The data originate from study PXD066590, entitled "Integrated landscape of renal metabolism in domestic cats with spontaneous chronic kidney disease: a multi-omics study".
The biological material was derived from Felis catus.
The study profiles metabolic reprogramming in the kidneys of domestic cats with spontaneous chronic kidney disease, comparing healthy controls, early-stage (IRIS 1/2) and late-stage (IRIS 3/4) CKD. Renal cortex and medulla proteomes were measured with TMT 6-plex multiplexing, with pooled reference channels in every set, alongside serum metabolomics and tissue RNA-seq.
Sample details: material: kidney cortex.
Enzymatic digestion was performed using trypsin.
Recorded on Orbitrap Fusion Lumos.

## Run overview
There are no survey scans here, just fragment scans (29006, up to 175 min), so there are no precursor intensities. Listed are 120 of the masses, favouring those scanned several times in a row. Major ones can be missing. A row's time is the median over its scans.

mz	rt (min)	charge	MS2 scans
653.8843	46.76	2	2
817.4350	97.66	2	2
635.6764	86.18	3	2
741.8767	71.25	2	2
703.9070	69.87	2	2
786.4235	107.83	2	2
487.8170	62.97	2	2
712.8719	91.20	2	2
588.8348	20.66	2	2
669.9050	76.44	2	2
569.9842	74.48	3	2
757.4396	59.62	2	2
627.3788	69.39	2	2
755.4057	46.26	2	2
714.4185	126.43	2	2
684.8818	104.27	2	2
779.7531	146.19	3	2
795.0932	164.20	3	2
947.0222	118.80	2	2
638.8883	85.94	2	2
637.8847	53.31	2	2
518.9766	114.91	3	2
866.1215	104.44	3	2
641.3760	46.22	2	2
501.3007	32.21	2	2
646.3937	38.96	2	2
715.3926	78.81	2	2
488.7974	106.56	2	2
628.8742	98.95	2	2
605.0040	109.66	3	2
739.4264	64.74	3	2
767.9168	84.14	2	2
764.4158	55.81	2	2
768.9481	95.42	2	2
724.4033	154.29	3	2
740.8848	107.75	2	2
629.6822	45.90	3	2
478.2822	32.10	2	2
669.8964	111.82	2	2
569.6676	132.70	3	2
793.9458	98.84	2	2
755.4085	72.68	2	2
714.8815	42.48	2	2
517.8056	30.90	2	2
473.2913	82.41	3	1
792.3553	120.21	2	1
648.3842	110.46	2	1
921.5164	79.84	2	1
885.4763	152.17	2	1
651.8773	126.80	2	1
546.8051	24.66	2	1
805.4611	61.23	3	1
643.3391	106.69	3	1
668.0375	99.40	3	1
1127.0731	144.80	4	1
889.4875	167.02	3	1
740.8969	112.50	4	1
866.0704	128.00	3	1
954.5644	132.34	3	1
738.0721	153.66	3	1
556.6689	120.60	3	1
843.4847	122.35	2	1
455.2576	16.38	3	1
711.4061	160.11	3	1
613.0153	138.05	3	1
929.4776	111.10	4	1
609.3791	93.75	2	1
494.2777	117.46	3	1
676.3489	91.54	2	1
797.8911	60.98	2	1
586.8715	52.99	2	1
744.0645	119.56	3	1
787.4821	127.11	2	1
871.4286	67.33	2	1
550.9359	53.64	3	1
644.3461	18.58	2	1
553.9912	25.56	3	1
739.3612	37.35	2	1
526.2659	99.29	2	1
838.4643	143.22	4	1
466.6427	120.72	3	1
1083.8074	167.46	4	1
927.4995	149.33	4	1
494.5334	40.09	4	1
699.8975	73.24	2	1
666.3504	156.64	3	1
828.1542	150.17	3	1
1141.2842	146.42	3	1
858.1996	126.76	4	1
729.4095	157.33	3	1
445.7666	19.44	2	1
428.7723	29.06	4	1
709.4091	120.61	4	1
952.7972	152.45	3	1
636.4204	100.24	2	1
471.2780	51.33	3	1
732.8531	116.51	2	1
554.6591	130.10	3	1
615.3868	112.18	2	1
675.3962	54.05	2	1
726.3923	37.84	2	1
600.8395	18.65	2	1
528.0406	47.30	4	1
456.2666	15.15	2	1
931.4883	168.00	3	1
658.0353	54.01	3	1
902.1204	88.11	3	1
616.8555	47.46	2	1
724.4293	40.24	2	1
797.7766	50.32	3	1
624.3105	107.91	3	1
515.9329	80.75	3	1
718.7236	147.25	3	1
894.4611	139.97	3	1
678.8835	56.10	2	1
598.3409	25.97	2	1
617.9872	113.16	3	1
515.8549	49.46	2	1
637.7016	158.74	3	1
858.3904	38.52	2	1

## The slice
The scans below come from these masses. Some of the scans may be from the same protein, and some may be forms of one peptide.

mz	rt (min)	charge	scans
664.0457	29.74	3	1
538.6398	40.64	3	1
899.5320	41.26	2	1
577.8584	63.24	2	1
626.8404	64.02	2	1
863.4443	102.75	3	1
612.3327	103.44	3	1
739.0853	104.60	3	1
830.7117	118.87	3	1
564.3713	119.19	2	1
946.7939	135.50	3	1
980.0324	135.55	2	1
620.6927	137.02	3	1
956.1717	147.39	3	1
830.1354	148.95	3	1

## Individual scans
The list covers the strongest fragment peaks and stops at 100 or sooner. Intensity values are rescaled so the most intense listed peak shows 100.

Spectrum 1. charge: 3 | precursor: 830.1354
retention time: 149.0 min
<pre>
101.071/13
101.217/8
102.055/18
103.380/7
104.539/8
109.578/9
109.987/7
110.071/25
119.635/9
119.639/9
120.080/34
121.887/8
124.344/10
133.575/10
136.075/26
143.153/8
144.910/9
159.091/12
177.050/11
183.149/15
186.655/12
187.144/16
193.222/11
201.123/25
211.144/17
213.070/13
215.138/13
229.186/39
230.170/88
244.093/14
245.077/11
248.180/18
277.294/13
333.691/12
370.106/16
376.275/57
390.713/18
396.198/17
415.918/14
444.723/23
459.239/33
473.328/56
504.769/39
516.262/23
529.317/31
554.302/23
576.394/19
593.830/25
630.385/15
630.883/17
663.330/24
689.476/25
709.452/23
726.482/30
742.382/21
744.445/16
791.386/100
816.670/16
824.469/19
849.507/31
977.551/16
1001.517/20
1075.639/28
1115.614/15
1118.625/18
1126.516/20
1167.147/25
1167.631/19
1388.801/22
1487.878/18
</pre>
Ions assigned:
- immonium Q, 101.071
- immonium E, 102.055
- immonium F, 120.080
- immonium Y, 136.075
- internal PL-CO, 183.149
- internal LS, 201.123
- internal PL, 211.144
- whole tag, 230.170
- y1, 376.275
- b2, 459.239
- y2, 473.328
- b3, 516.262
- y7-H2O++, 529.317
- y9++, 630.385
- y9++ 13C, 630.883
- b4, 663.330
- y4-NH3, 709.452
- y4, 726.482
- y11++, 744.445
- b5, 791.386
- prec-NH3+++, 824.469
- y13++, 849.507
- b7, 1001.517
- y7, 1075.639
- y10, 1388.801
- y11, 1487.878
Match: [+229.1629]-NDGFQPLVEALSYVPRPK[+229.1629]
Certainty: secure
Next best: none found
From: Carbonic anhydrase (CA4, A0ABI7XS31)

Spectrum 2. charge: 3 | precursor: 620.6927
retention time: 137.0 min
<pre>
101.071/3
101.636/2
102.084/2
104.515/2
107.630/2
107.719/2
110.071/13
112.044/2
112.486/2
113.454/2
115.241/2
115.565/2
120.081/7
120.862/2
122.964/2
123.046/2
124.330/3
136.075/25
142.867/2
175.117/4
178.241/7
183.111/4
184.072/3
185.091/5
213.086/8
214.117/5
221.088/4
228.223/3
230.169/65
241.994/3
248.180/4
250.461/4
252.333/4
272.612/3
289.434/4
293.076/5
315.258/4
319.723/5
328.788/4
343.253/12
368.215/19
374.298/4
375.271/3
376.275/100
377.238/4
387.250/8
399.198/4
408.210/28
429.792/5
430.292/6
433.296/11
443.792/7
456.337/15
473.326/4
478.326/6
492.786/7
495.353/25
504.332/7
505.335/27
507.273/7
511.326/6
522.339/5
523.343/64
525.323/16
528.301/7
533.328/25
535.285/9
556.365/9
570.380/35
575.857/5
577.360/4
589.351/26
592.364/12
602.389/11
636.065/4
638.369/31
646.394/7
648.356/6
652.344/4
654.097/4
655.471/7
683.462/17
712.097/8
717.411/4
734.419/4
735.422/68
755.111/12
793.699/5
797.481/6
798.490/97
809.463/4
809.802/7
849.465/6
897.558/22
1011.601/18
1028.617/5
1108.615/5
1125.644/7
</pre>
Ions assigned:
- immonium F, 120.081
- internal PD-CO, 185.091
- internal PD, 213.086
- internal VN, 214.117
- whole tag, 230.169
- a1, 315.258
- b1, 343.253
- y4++, 368.215
- y1, 376.275
- b2, 456.337
- y2-H2O, 505.335
- y2, 523.343
- b3, 570.380
- y3, 638.369
- a4, 655.471
- b4, 683.462
- y4-H2O, 717.411
- y4, 735.422
- b5, 798.490
- y5, 849.465
- b6, 897.558
- b7, 1011.601
- b8-NH3, 1108.615
- b8, 1125.644
Match: [+229.1629]-LINLDVNNPDFK[+229.1629]
Certainty: secure
Next best: none found
From: RNA transcription, translation and transport factor protein (RTRAF, A0ABI7WF16)

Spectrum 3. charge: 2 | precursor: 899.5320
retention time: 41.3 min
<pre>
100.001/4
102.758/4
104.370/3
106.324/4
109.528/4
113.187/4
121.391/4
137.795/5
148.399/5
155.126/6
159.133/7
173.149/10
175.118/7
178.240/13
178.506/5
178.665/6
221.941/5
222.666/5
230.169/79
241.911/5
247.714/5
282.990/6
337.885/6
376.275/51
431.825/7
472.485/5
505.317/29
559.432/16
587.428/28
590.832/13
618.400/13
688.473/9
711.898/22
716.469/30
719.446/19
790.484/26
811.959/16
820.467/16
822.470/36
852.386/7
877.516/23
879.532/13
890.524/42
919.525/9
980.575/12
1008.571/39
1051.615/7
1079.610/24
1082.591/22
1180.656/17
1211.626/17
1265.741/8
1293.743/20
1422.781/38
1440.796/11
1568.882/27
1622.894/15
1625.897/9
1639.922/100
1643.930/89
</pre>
Ions assigned:
- whole tag, 230.169
- y1, 376.275
- y2, 505.317
- b8++, 590.832
- y3, 618.400
- b10++, 711.898
- y4, 719.446
- prec-H2O++, 890.524
- a7, 1051.615
- b7, 1079.610
- b8, 1180.656
- a9, 1265.741
- b9, 1293.743
- b10, 1422.781
Match: [+229.1629]-LHNEISRTLEK[+229.1629]
Certainty: probable
Next best: none found
From: Intraflagellar transport protein 57 homolog (IFT57, A0ABI7XCG8)

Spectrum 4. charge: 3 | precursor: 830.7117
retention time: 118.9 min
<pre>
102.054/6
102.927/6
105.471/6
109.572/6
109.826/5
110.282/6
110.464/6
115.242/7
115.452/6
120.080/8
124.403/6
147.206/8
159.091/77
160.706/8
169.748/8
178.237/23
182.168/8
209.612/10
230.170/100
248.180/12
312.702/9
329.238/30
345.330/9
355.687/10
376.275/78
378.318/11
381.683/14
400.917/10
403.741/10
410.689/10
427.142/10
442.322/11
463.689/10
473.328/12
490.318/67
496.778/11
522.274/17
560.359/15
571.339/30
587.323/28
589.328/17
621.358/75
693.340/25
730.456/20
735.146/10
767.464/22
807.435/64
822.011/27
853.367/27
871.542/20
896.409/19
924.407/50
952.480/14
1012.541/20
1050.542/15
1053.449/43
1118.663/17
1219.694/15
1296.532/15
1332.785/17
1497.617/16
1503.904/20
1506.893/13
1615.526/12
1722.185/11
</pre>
Ions assigned:
- immonium E, 102.054
- immonium W, 159.091
- whole tag, 230.170
- y1, 376.275
- y2, 490.318
- b2, 522.274
- y3, 621.358
- b4, 693.340
- y4, 807.435
- b5, 853.367
- a6, 896.409
- b6, 924.407
- y6, 1050.542
- b7, 1053.449
- b9, 1296.532
- b12, 1497.617
Match: [+229.1629]-YEGNC[+57.0215]AEQDGSGWWMNK[+229.1629]
Certainty: secure
Next best: none found
From: Fibrinogen C-terminal domain-containing protein (FGG, A0ABI7YZQ5)

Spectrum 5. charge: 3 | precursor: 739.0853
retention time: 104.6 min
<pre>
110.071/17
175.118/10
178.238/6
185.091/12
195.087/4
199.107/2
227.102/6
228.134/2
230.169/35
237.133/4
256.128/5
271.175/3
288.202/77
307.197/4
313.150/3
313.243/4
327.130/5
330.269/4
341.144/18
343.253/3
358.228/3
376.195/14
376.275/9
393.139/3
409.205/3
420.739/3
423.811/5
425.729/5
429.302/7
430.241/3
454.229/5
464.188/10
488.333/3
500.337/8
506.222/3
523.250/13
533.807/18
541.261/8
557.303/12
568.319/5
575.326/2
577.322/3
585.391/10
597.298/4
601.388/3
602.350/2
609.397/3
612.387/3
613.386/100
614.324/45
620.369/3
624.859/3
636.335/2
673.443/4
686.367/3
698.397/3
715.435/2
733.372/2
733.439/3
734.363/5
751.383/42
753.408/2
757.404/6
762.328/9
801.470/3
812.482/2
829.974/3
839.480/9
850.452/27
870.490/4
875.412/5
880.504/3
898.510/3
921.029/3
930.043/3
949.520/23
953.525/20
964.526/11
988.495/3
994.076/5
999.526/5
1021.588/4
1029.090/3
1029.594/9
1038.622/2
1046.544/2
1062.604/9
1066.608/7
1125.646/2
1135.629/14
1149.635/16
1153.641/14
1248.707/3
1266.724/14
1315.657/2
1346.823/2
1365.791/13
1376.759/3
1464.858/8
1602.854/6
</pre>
Ions assigned:
- immonium H, 110.071
- y1, 175.118
- b2, 185.091
- internal HG, 195.087
- internal PE-CO, 199.107
- internal PE, 227.102
- a3, 228.134
- whole tag, 230.169
- internal VH, 237.133
- b3, 256.128
- y2-NH3, 271.175
- y2, 288.202
- b4++, 307.197
- internal GPGD, 327.130
- internal PEN, 341.144
- y7++, 376.195
- y8++, 425.729
- internal AK[+229.1629], 429.302
- internal PENL, 454.229
- internal AAK[+229.1629], 500.337
- b8++, 533.807
- internal PENLS, 541.261
- y5, 557.303
- b9-H2O++, 568.319
- y11++, 575.326
- b9++, 577.322
- a4, 585.391
- y6-NH3, 597.298
- b4, 613.386
- y6, 614.324
- b10-H2O++, 624.859
- internal K[+229.1629]PEN, 698.397
- y7-H2O, 733.372
- y7-NH3, 734.363
- y7, 751.383
- y14++, 753.408
- b13++, 801.470
- b14++, 829.974
- b6, 839.480
- y8, 850.452
- y9, 949.520
- b7, 953.525
- b17++, 964.526
- y10, 1062.604
- b8, 1066.608
- a9, 1125.646
- b9-H2O, 1135.629
- y11, 1149.635
- b9, 1153.641
- b10-H2O, 1248.707
- b10, 1266.724
- b11, 1365.791
- y13, 1376.759
- b12, 1464.858
- y15, 1602.854
Match: [+42.0106]-AAAK[+229.1629]PENLSLVVHGPGDLR
Certainty: secure
Next best: none found
From: Sorbitol dehydrogenase (SORD, A0ABI8A7R5)

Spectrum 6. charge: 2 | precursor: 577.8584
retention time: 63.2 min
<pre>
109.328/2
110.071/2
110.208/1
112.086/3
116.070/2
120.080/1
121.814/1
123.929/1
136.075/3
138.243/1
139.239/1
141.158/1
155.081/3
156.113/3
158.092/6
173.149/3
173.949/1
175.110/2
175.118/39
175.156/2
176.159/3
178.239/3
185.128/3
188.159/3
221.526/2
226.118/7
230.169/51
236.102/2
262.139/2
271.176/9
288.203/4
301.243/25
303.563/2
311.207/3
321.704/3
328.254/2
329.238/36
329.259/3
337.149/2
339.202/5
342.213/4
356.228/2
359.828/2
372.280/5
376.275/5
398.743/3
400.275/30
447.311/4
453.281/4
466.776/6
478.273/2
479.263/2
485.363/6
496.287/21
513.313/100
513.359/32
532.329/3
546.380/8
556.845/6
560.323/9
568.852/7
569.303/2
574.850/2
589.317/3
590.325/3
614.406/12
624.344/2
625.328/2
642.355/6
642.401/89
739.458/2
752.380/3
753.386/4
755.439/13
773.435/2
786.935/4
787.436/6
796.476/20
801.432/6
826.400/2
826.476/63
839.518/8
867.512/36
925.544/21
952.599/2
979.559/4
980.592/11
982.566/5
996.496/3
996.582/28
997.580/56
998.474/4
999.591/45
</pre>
Ions assigned:
- immonium R-NH3, 112.086
- internal PG, 155.081
- y1-NH3, 158.092
- y1, 175.118
- internal AI, 185.128
- internal PGA, 226.118
- whole tag, 230.169
- y2-NH3, 271.176
- y2, 288.203
- a1, 301.243
- b1, 329.238
- internal PGAL, 339.202
- y3-NH3, 342.213
- a2, 372.280
- b2, 400.275
- a3, 485.363
- y5-NH3, 496.287
- y5, 513.313
- b3, 513.359
- prec-H2O++, 568.852
- a4, 614.406
- y6-H2O, 624.344
- y6-NH3, 625.328
- y6, 642.355
- b4, 642.401
- b5, 739.458
- y7, 755.439
- b6, 796.476
- y8, 826.476
- a7, 839.518
- b7, 867.512
- a8, 952.599
- b8, 980.592
Match: [+229.1629]-VAIEPGALR
Certainty: secure
Next best: none found
From: Sorbitol dehydrogenase (SORD, A0ABI8A7R5)

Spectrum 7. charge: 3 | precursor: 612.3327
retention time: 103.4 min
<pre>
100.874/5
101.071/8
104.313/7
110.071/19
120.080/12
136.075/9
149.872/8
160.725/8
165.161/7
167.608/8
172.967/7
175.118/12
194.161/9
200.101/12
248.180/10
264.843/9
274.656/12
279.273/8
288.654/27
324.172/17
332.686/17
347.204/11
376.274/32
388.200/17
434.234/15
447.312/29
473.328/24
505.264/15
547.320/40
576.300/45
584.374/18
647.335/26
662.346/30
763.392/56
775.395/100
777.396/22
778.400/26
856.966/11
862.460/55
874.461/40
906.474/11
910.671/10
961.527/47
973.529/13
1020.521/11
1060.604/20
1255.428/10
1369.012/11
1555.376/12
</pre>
Ions assigned:
- immonium Q, 101.071
- y1, 175.118
- internal AQ, 200.101
- y3, 347.204
- y4, 434.234
- b3, 505.264
- y5, 547.320
- b4, 576.300
- b5, 647.335
- y6, 662.346
- y7, 763.392
- b6, 775.395
- y8, 862.460
- b7, 874.461
- y9, 961.527
- b8, 973.529
- y10, 1060.604
Match: [+229.1629]-AM[+15.9949]GAAQVVVTDLSATR
Certainty: secure
Next best: none found
From: Sorbitol dehydrogenase (SORD, A0ABI8A7R5)

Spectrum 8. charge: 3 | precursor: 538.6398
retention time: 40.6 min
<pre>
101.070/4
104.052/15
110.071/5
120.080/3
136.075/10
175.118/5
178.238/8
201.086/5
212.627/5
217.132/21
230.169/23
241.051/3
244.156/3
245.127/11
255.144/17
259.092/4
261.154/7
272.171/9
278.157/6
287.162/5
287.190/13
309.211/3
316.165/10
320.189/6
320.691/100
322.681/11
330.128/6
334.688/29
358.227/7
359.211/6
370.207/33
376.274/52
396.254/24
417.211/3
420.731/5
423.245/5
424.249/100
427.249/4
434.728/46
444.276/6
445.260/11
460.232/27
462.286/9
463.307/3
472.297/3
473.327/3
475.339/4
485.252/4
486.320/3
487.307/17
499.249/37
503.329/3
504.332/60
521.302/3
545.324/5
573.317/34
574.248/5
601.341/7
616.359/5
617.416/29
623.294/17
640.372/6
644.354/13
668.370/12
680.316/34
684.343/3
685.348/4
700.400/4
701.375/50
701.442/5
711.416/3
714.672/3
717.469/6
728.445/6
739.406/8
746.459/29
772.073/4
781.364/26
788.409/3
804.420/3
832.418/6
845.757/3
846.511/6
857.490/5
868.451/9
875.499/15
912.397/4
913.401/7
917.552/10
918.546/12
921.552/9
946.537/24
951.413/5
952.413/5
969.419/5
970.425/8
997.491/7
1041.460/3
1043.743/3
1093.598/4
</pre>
Ions assigned:
- immonium Q, 101.070
- immonium H, 110.071
- immonium F, 120.080
- internal AE, 201.086
- b2++, 212.627
- internal PF-CO, 217.132
- whole tag, 230.169
- y2-NH3++, 244.156
- internal PF, 245.127
- internal EE, 259.092
- b3++, 261.154
- b1, 287.190
- y3++, 309.211
- internal PFA, 316.165
- internal AEE, 330.128
- b4++, 334.688
- b5++, 370.207
- y1, 376.274
- a2, 396.254
- b2, 424.249
- b6++, 434.728
- y2-H2O, 486.320
- y2-NH3, 487.307
- b7++, 499.249
- y2, 504.332
- b3, 521.302
- internal PFAEE, 574.248
- y3, 617.416
- a4, 640.372
- b4, 668.370
- a5, 711.416
- y4-H2O, 728.445
- b5, 739.406
- y4, 746.459
- y5-H2O, 857.490
- b6, 868.451
- y5, 875.499
- y6, 946.537
- b7, 997.491
- y7, 1093.598
Match: [+229.1629]-GHPFAEELQK[+229.1629]
Certainty: secure
Next best: none found
From: Cobalamin adenosyltransferase-like domain-containing protein (MMAB, A0ABI8AGD9)

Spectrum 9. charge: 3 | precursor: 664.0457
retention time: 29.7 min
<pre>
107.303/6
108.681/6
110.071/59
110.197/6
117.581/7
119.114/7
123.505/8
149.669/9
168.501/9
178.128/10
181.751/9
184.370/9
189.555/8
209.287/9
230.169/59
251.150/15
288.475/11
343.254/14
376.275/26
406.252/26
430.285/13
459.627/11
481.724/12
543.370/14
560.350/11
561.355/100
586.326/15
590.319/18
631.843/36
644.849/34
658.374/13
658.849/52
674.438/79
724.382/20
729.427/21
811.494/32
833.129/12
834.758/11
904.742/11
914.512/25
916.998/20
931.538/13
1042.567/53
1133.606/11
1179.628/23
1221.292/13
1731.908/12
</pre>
Ions assigned:
- immonium H, 110.071
- whole tag, 230.169
- internal HL, 251.150
- b1, 343.254
- y1, 376.275
- y6++, 406.252
- b2, 430.285
- b3, 543.370
- y4, 561.355
- b9++, 590.319
- prec-NH3+++, 658.374
- b10++, 658.849
- y5, 674.438
- y12++, 724.382
- b5, 729.427
- y6, 811.494
- b7, 914.512
- b8, 1042.567
- b9, 1179.628
Match: [+229.1629]-LSIGEGQQHHLGGAK[+229.1629]
Certainty: secure
Next best: none found
From: Fibrinogen C-terminal domain-containing protein (FGG, A0ABI7YZQ5)

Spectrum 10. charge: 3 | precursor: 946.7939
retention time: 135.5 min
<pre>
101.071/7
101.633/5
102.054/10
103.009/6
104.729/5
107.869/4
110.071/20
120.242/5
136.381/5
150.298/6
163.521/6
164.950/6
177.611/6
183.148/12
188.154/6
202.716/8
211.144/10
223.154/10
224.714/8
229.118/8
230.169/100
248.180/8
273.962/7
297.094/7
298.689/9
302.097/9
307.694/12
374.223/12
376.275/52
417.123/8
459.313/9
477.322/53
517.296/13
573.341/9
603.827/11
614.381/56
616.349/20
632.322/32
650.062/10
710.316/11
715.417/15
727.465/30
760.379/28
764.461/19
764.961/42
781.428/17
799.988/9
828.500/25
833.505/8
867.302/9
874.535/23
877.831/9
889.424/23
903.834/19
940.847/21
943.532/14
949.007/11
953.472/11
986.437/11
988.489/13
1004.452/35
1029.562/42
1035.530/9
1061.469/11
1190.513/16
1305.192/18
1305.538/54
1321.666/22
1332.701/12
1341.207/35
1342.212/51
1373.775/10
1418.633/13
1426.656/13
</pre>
Ions assigned:
- immonium Q, 101.071
- immonium E, 102.054
- immonium H, 110.071
- internal DL, 229.118
- whole tag, 230.169
- y3-H2O++, 298.689
- internal EDG, 302.097
- y3++, 307.694
- y1, 376.275
- internal DGED, 417.123
- y2-H2O, 459.313
- y2, 477.322
- b2, 517.296
- y8++, 603.827
- y3, 614.381
- b3, 632.322
- y4, 727.465
- b4, 760.379
- y5, 874.535
- b5, 889.424
- b6-H2O, 986.437
- b6, 1004.452
- b7, 1061.469
- b8, 1190.513
- b9, 1305.538
- y9, 1321.666
- b10, 1418.633
Match: [+229.1629]-WTDQEDGEDLVDTC[+57.0215]AFLHTK[+229.1629]
Certainty: secure
Next best: none found
From: C-type lectin domain-containing protein (LY75, A0ABI7YZR9)

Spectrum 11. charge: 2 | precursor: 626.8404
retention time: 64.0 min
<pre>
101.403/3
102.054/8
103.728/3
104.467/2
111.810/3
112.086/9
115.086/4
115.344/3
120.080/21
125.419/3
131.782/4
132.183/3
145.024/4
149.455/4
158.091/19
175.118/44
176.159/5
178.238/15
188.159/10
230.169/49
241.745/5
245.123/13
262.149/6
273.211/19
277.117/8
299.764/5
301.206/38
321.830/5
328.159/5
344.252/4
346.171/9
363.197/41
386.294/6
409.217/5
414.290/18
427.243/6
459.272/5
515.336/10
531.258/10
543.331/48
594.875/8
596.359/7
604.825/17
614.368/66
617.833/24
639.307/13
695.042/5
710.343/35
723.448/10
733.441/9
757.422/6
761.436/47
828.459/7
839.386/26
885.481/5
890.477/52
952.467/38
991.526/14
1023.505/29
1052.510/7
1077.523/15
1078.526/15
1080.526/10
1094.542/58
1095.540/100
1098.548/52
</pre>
Ions assigned:
- immonium E, 102.054
- immonium R-NH3, 112.086
- immonium F, 120.080
- y1-NH3, 158.091
- y1, 175.118
- whole tag, 230.169
- y2-NH3, 245.123
- y2, 262.149
- a1, 273.211
- internal FE, 277.117
- b1, 301.206
- y3-NH3, 346.171
- y3, 363.197
- a2, 386.294
- b2, 414.290
- a3, 515.336
- b3, 543.331
- b4-H2O, 596.359
- b4, 614.368
- prec-H2O++, 617.833
- y5, 639.307
- y6, 710.343
- a5, 733.441
- b5, 761.436
- y7, 839.386
- b6, 890.477
- y8, 952.467
- b7, 991.526
Match: [+229.1629]-ALEAFETSR
Certainty: secure
Next best: none found
From: Sorbitol dehydrogenase (SORD, A0ABI8A7R5)

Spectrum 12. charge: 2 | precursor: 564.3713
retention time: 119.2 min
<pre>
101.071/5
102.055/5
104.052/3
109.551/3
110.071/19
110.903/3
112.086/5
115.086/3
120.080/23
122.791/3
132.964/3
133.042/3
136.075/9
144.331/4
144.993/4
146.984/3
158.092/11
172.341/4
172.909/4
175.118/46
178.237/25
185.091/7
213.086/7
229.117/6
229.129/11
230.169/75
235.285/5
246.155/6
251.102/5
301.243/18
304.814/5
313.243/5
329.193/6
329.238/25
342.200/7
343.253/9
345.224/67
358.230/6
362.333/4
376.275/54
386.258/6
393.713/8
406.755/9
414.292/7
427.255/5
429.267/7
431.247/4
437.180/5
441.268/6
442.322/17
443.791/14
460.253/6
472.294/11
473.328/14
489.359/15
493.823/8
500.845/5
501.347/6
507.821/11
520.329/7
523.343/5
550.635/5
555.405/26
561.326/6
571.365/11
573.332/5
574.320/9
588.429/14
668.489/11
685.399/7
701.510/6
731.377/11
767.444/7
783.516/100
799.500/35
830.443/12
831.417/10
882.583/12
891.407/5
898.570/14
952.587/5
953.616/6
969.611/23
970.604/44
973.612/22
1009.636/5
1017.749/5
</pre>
Ions assigned:
- immonium R-NH3, 112.086
- y1-NH3, 158.092
- y1, 175.118
- y2-NH3, 229.129
- whole tag, 230.169
- y2, 246.155
- a1, 301.243
- b1, 329.238
- internal LLD, 342.200
- y3, 345.224
- internal LLDV, 441.268
- b2, 442.322
- y4, 460.253
- b3, 555.405
- y5, 573.332
- b4, 668.489
- b5, 783.516
- y7, 799.500
- b6, 882.583
- b7, 953.616
Match: [+229.1629]-VILLDVAR
Certainty: secure
Next best: none found
From: RAB3 GTPase activating non-catalytic protein subunit 2 (RAB3GAP2, A0ABI7W399)

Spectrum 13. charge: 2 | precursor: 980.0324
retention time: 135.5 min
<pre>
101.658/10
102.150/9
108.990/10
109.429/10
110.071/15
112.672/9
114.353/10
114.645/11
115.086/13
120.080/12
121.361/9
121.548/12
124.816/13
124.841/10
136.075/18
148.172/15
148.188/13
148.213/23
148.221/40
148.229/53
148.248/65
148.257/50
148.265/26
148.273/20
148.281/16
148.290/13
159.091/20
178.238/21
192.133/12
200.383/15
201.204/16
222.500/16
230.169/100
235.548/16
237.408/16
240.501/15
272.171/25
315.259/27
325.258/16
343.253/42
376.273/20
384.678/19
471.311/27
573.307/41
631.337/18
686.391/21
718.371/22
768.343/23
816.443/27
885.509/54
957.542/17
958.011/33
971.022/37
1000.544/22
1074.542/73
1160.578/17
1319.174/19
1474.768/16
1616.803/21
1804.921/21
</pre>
Ions assigned:
- whole tag, 230.169
- y2, 272.171
- a1, 315.259
- b1, 343.253
- b2, 471.311
- b3, 631.337
- b4, 718.371
- y9, 885.509
- prec-H2O++, 971.022
- y10, 1000.544
- b7, 1074.542
- y15, 1616.803
Match: [+229.1629]-IQC[+57.0215]SLQDIGSALATPR
Certainty: probable
Next best: none found
From: Cobalamin adenosyltransferase-like domain-containing protein (MMAB, A0ABI8AGD9)

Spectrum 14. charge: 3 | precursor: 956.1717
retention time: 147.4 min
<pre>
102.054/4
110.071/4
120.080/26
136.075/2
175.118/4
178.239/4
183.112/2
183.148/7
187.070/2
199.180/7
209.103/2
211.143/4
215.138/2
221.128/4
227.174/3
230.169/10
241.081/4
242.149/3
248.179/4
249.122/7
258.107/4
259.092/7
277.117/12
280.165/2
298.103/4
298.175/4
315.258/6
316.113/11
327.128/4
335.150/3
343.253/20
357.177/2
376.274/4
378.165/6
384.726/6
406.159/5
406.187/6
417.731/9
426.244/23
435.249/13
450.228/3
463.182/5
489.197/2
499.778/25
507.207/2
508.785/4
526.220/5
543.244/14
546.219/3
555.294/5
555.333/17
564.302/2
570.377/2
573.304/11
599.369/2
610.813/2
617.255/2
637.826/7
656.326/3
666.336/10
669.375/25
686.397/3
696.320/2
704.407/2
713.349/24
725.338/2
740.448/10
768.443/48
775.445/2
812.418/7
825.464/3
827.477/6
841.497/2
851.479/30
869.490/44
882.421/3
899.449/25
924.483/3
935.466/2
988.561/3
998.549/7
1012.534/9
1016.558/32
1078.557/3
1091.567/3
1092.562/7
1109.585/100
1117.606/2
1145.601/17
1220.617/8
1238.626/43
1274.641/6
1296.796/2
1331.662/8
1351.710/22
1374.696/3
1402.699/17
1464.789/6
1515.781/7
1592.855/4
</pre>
Ions assigned:
- immonium E, 102.054
- immonium H, 110.071
- immonium F, 120.080
- y1, 175.118
- internal PL-CO, 183.148
- internal EG, 187.070
- internal LI-CO, 199.180
- internal HA, 209.103
- internal PL, 211.143
- internal TF-CO, 221.128
- internal LI, 227.174
- whole tag, 230.169
- internal EE-H2O, 241.081
- internal GAL, 242.149
- internal TF, 249.122
- internal EGA, 258.107
- internal EE, 259.092
- internal FE, 277.117
- internal PLS-H2O, 280.165
- internal EEG-H2O, 298.103
- internal PLS, 298.175
- a1, 315.258
- internal EEG, 316.113
- internal PDN, 327.128
- y2, 335.150
- b1, 343.253
- y6++, 357.177
- internal TFE, 378.165
- internal FEE, 406.159
- y3, 406.187
- y8++, 450.228
- internal FEEG, 463.182
- internal TFEE, 507.207
- y4-NH3, 526.220
- y4, 543.244
- y10++, 555.294
- b3, 555.333
- y11-H2O++, 610.813
- y5, 656.326
- b4, 669.375
- y6-NH3, 696.320
- y6, 713.349
- a5, 740.448
- b5, 768.443
- y7, 812.418
- a6, 841.497
- b6-H2O, 851.479
- b6, 869.490
- y8-NH3, 882.421
- y8, 899.449
- a7, 988.561
- b7-H2O, 998.549
- y9, 1012.534
- b7, 1016.558
- y10-H2O, 1091.567
- y10-NH3, 1092.562
- y10, 1109.585
- a8, 1117.606
- b8, 1145.601
- y11-H2O, 1220.617
- y11, 1238.626
- b9, 1274.641
- b10, 1331.662
- y12, 1351.710
- b11, 1402.699
- y13, 1464.789
- b12, 1515.781
- y15, 1592.855
Match: [+229.1629]-LPDNVTFEEGALIEPLSVGIHAC[+57.0215]R
Certainty: secure
Next best: none found
From: Sorbitol dehydrogenase (SORD, A0ABI8A7R5)

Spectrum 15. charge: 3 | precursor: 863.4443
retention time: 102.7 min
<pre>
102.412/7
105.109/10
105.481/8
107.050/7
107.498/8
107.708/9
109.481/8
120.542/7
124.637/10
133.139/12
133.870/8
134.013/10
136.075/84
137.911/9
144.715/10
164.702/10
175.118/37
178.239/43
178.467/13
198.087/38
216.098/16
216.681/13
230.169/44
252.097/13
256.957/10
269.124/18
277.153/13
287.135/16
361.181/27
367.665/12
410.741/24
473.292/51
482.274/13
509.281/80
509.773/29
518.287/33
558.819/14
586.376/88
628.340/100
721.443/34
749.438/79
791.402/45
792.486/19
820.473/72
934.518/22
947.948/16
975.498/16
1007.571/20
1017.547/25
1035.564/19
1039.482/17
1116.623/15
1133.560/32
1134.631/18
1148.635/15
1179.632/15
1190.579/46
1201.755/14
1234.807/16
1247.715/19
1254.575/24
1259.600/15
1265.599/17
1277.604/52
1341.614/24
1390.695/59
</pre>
Ions assigned: nothing assigned
Match: no peptide assigned

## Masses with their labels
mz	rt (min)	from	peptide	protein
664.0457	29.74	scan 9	[+229.1629]-LSIGEGQQHHLGGAK[+229.1629]	FGG
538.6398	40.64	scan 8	[+229.1629]-GHPFAEELQK[+229.1629]	MMAB
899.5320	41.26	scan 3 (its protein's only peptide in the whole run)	[+229.1629]-LHNEISRTLEK[+229.1629]	IFT57 (rests on one peptide)
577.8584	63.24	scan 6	[+229.1629]-VAIEPGALR	SORD
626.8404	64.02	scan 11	[+229.1629]-ALEAFETSR	SORD
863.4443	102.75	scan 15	no label	-
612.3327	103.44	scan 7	[+229.1629]-AM[+15.9949]GAAQVVVTDLSATR	SORD
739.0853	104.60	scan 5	[+42.0106]-AAAK[+229.1629]PENLSLVVHGPGDLR	SORD
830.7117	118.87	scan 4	[+229.1629]-YEGNC[+57.0215]AEQDGSGWWMNK[+229.1629]	FGG
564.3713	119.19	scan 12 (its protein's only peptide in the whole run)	[+229.1629]-VILLDVAR	RAB3GAP2 (rests on one peptide)
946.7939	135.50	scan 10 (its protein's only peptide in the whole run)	[+229.1629]-WTDQEDGEDLVDTC[+57.0215]AFLHTK[+229.1629]	LY75 (rests on one peptide)
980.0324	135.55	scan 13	[+229.1629]-IQC[+57.0215]SLQDIGSALATPR	MMAB
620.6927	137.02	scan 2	[+229.1629]-LINLDVNNPDFK[+229.1629]	RTRAF
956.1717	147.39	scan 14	[+229.1629]-LPDNVTFEEGALIEPLSVGIHAC[+57.0215]R	SORD
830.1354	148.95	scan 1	[+229.1629]-NDGFQPLVEALSYVPRPK[+229.1629]	CA4

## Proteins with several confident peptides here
- Scans 4 and 9: 2 peptides of Fibrinogen C-terminal domain-containing protein (FGG, A0ABI7YZQ5). These scans cover residues 359-375 and 429-443 of its 448 residues.
- Scans 5, 6, 7, 11 and 14: 5 peptides of Sorbitol dehydrogenase (SORD, A0ABI8A7R5). These scans cover residues 2-20, 91-99, 142-165, 193-208 and 330-338 of its 356 residues.
- Scans 8 and 13: 2 peptides of Cobalamin adenosyltransferase-like domain-containing protein (MMAB, A0ABI8AGD9). These scans cover residues 101-126 of its 317 residues.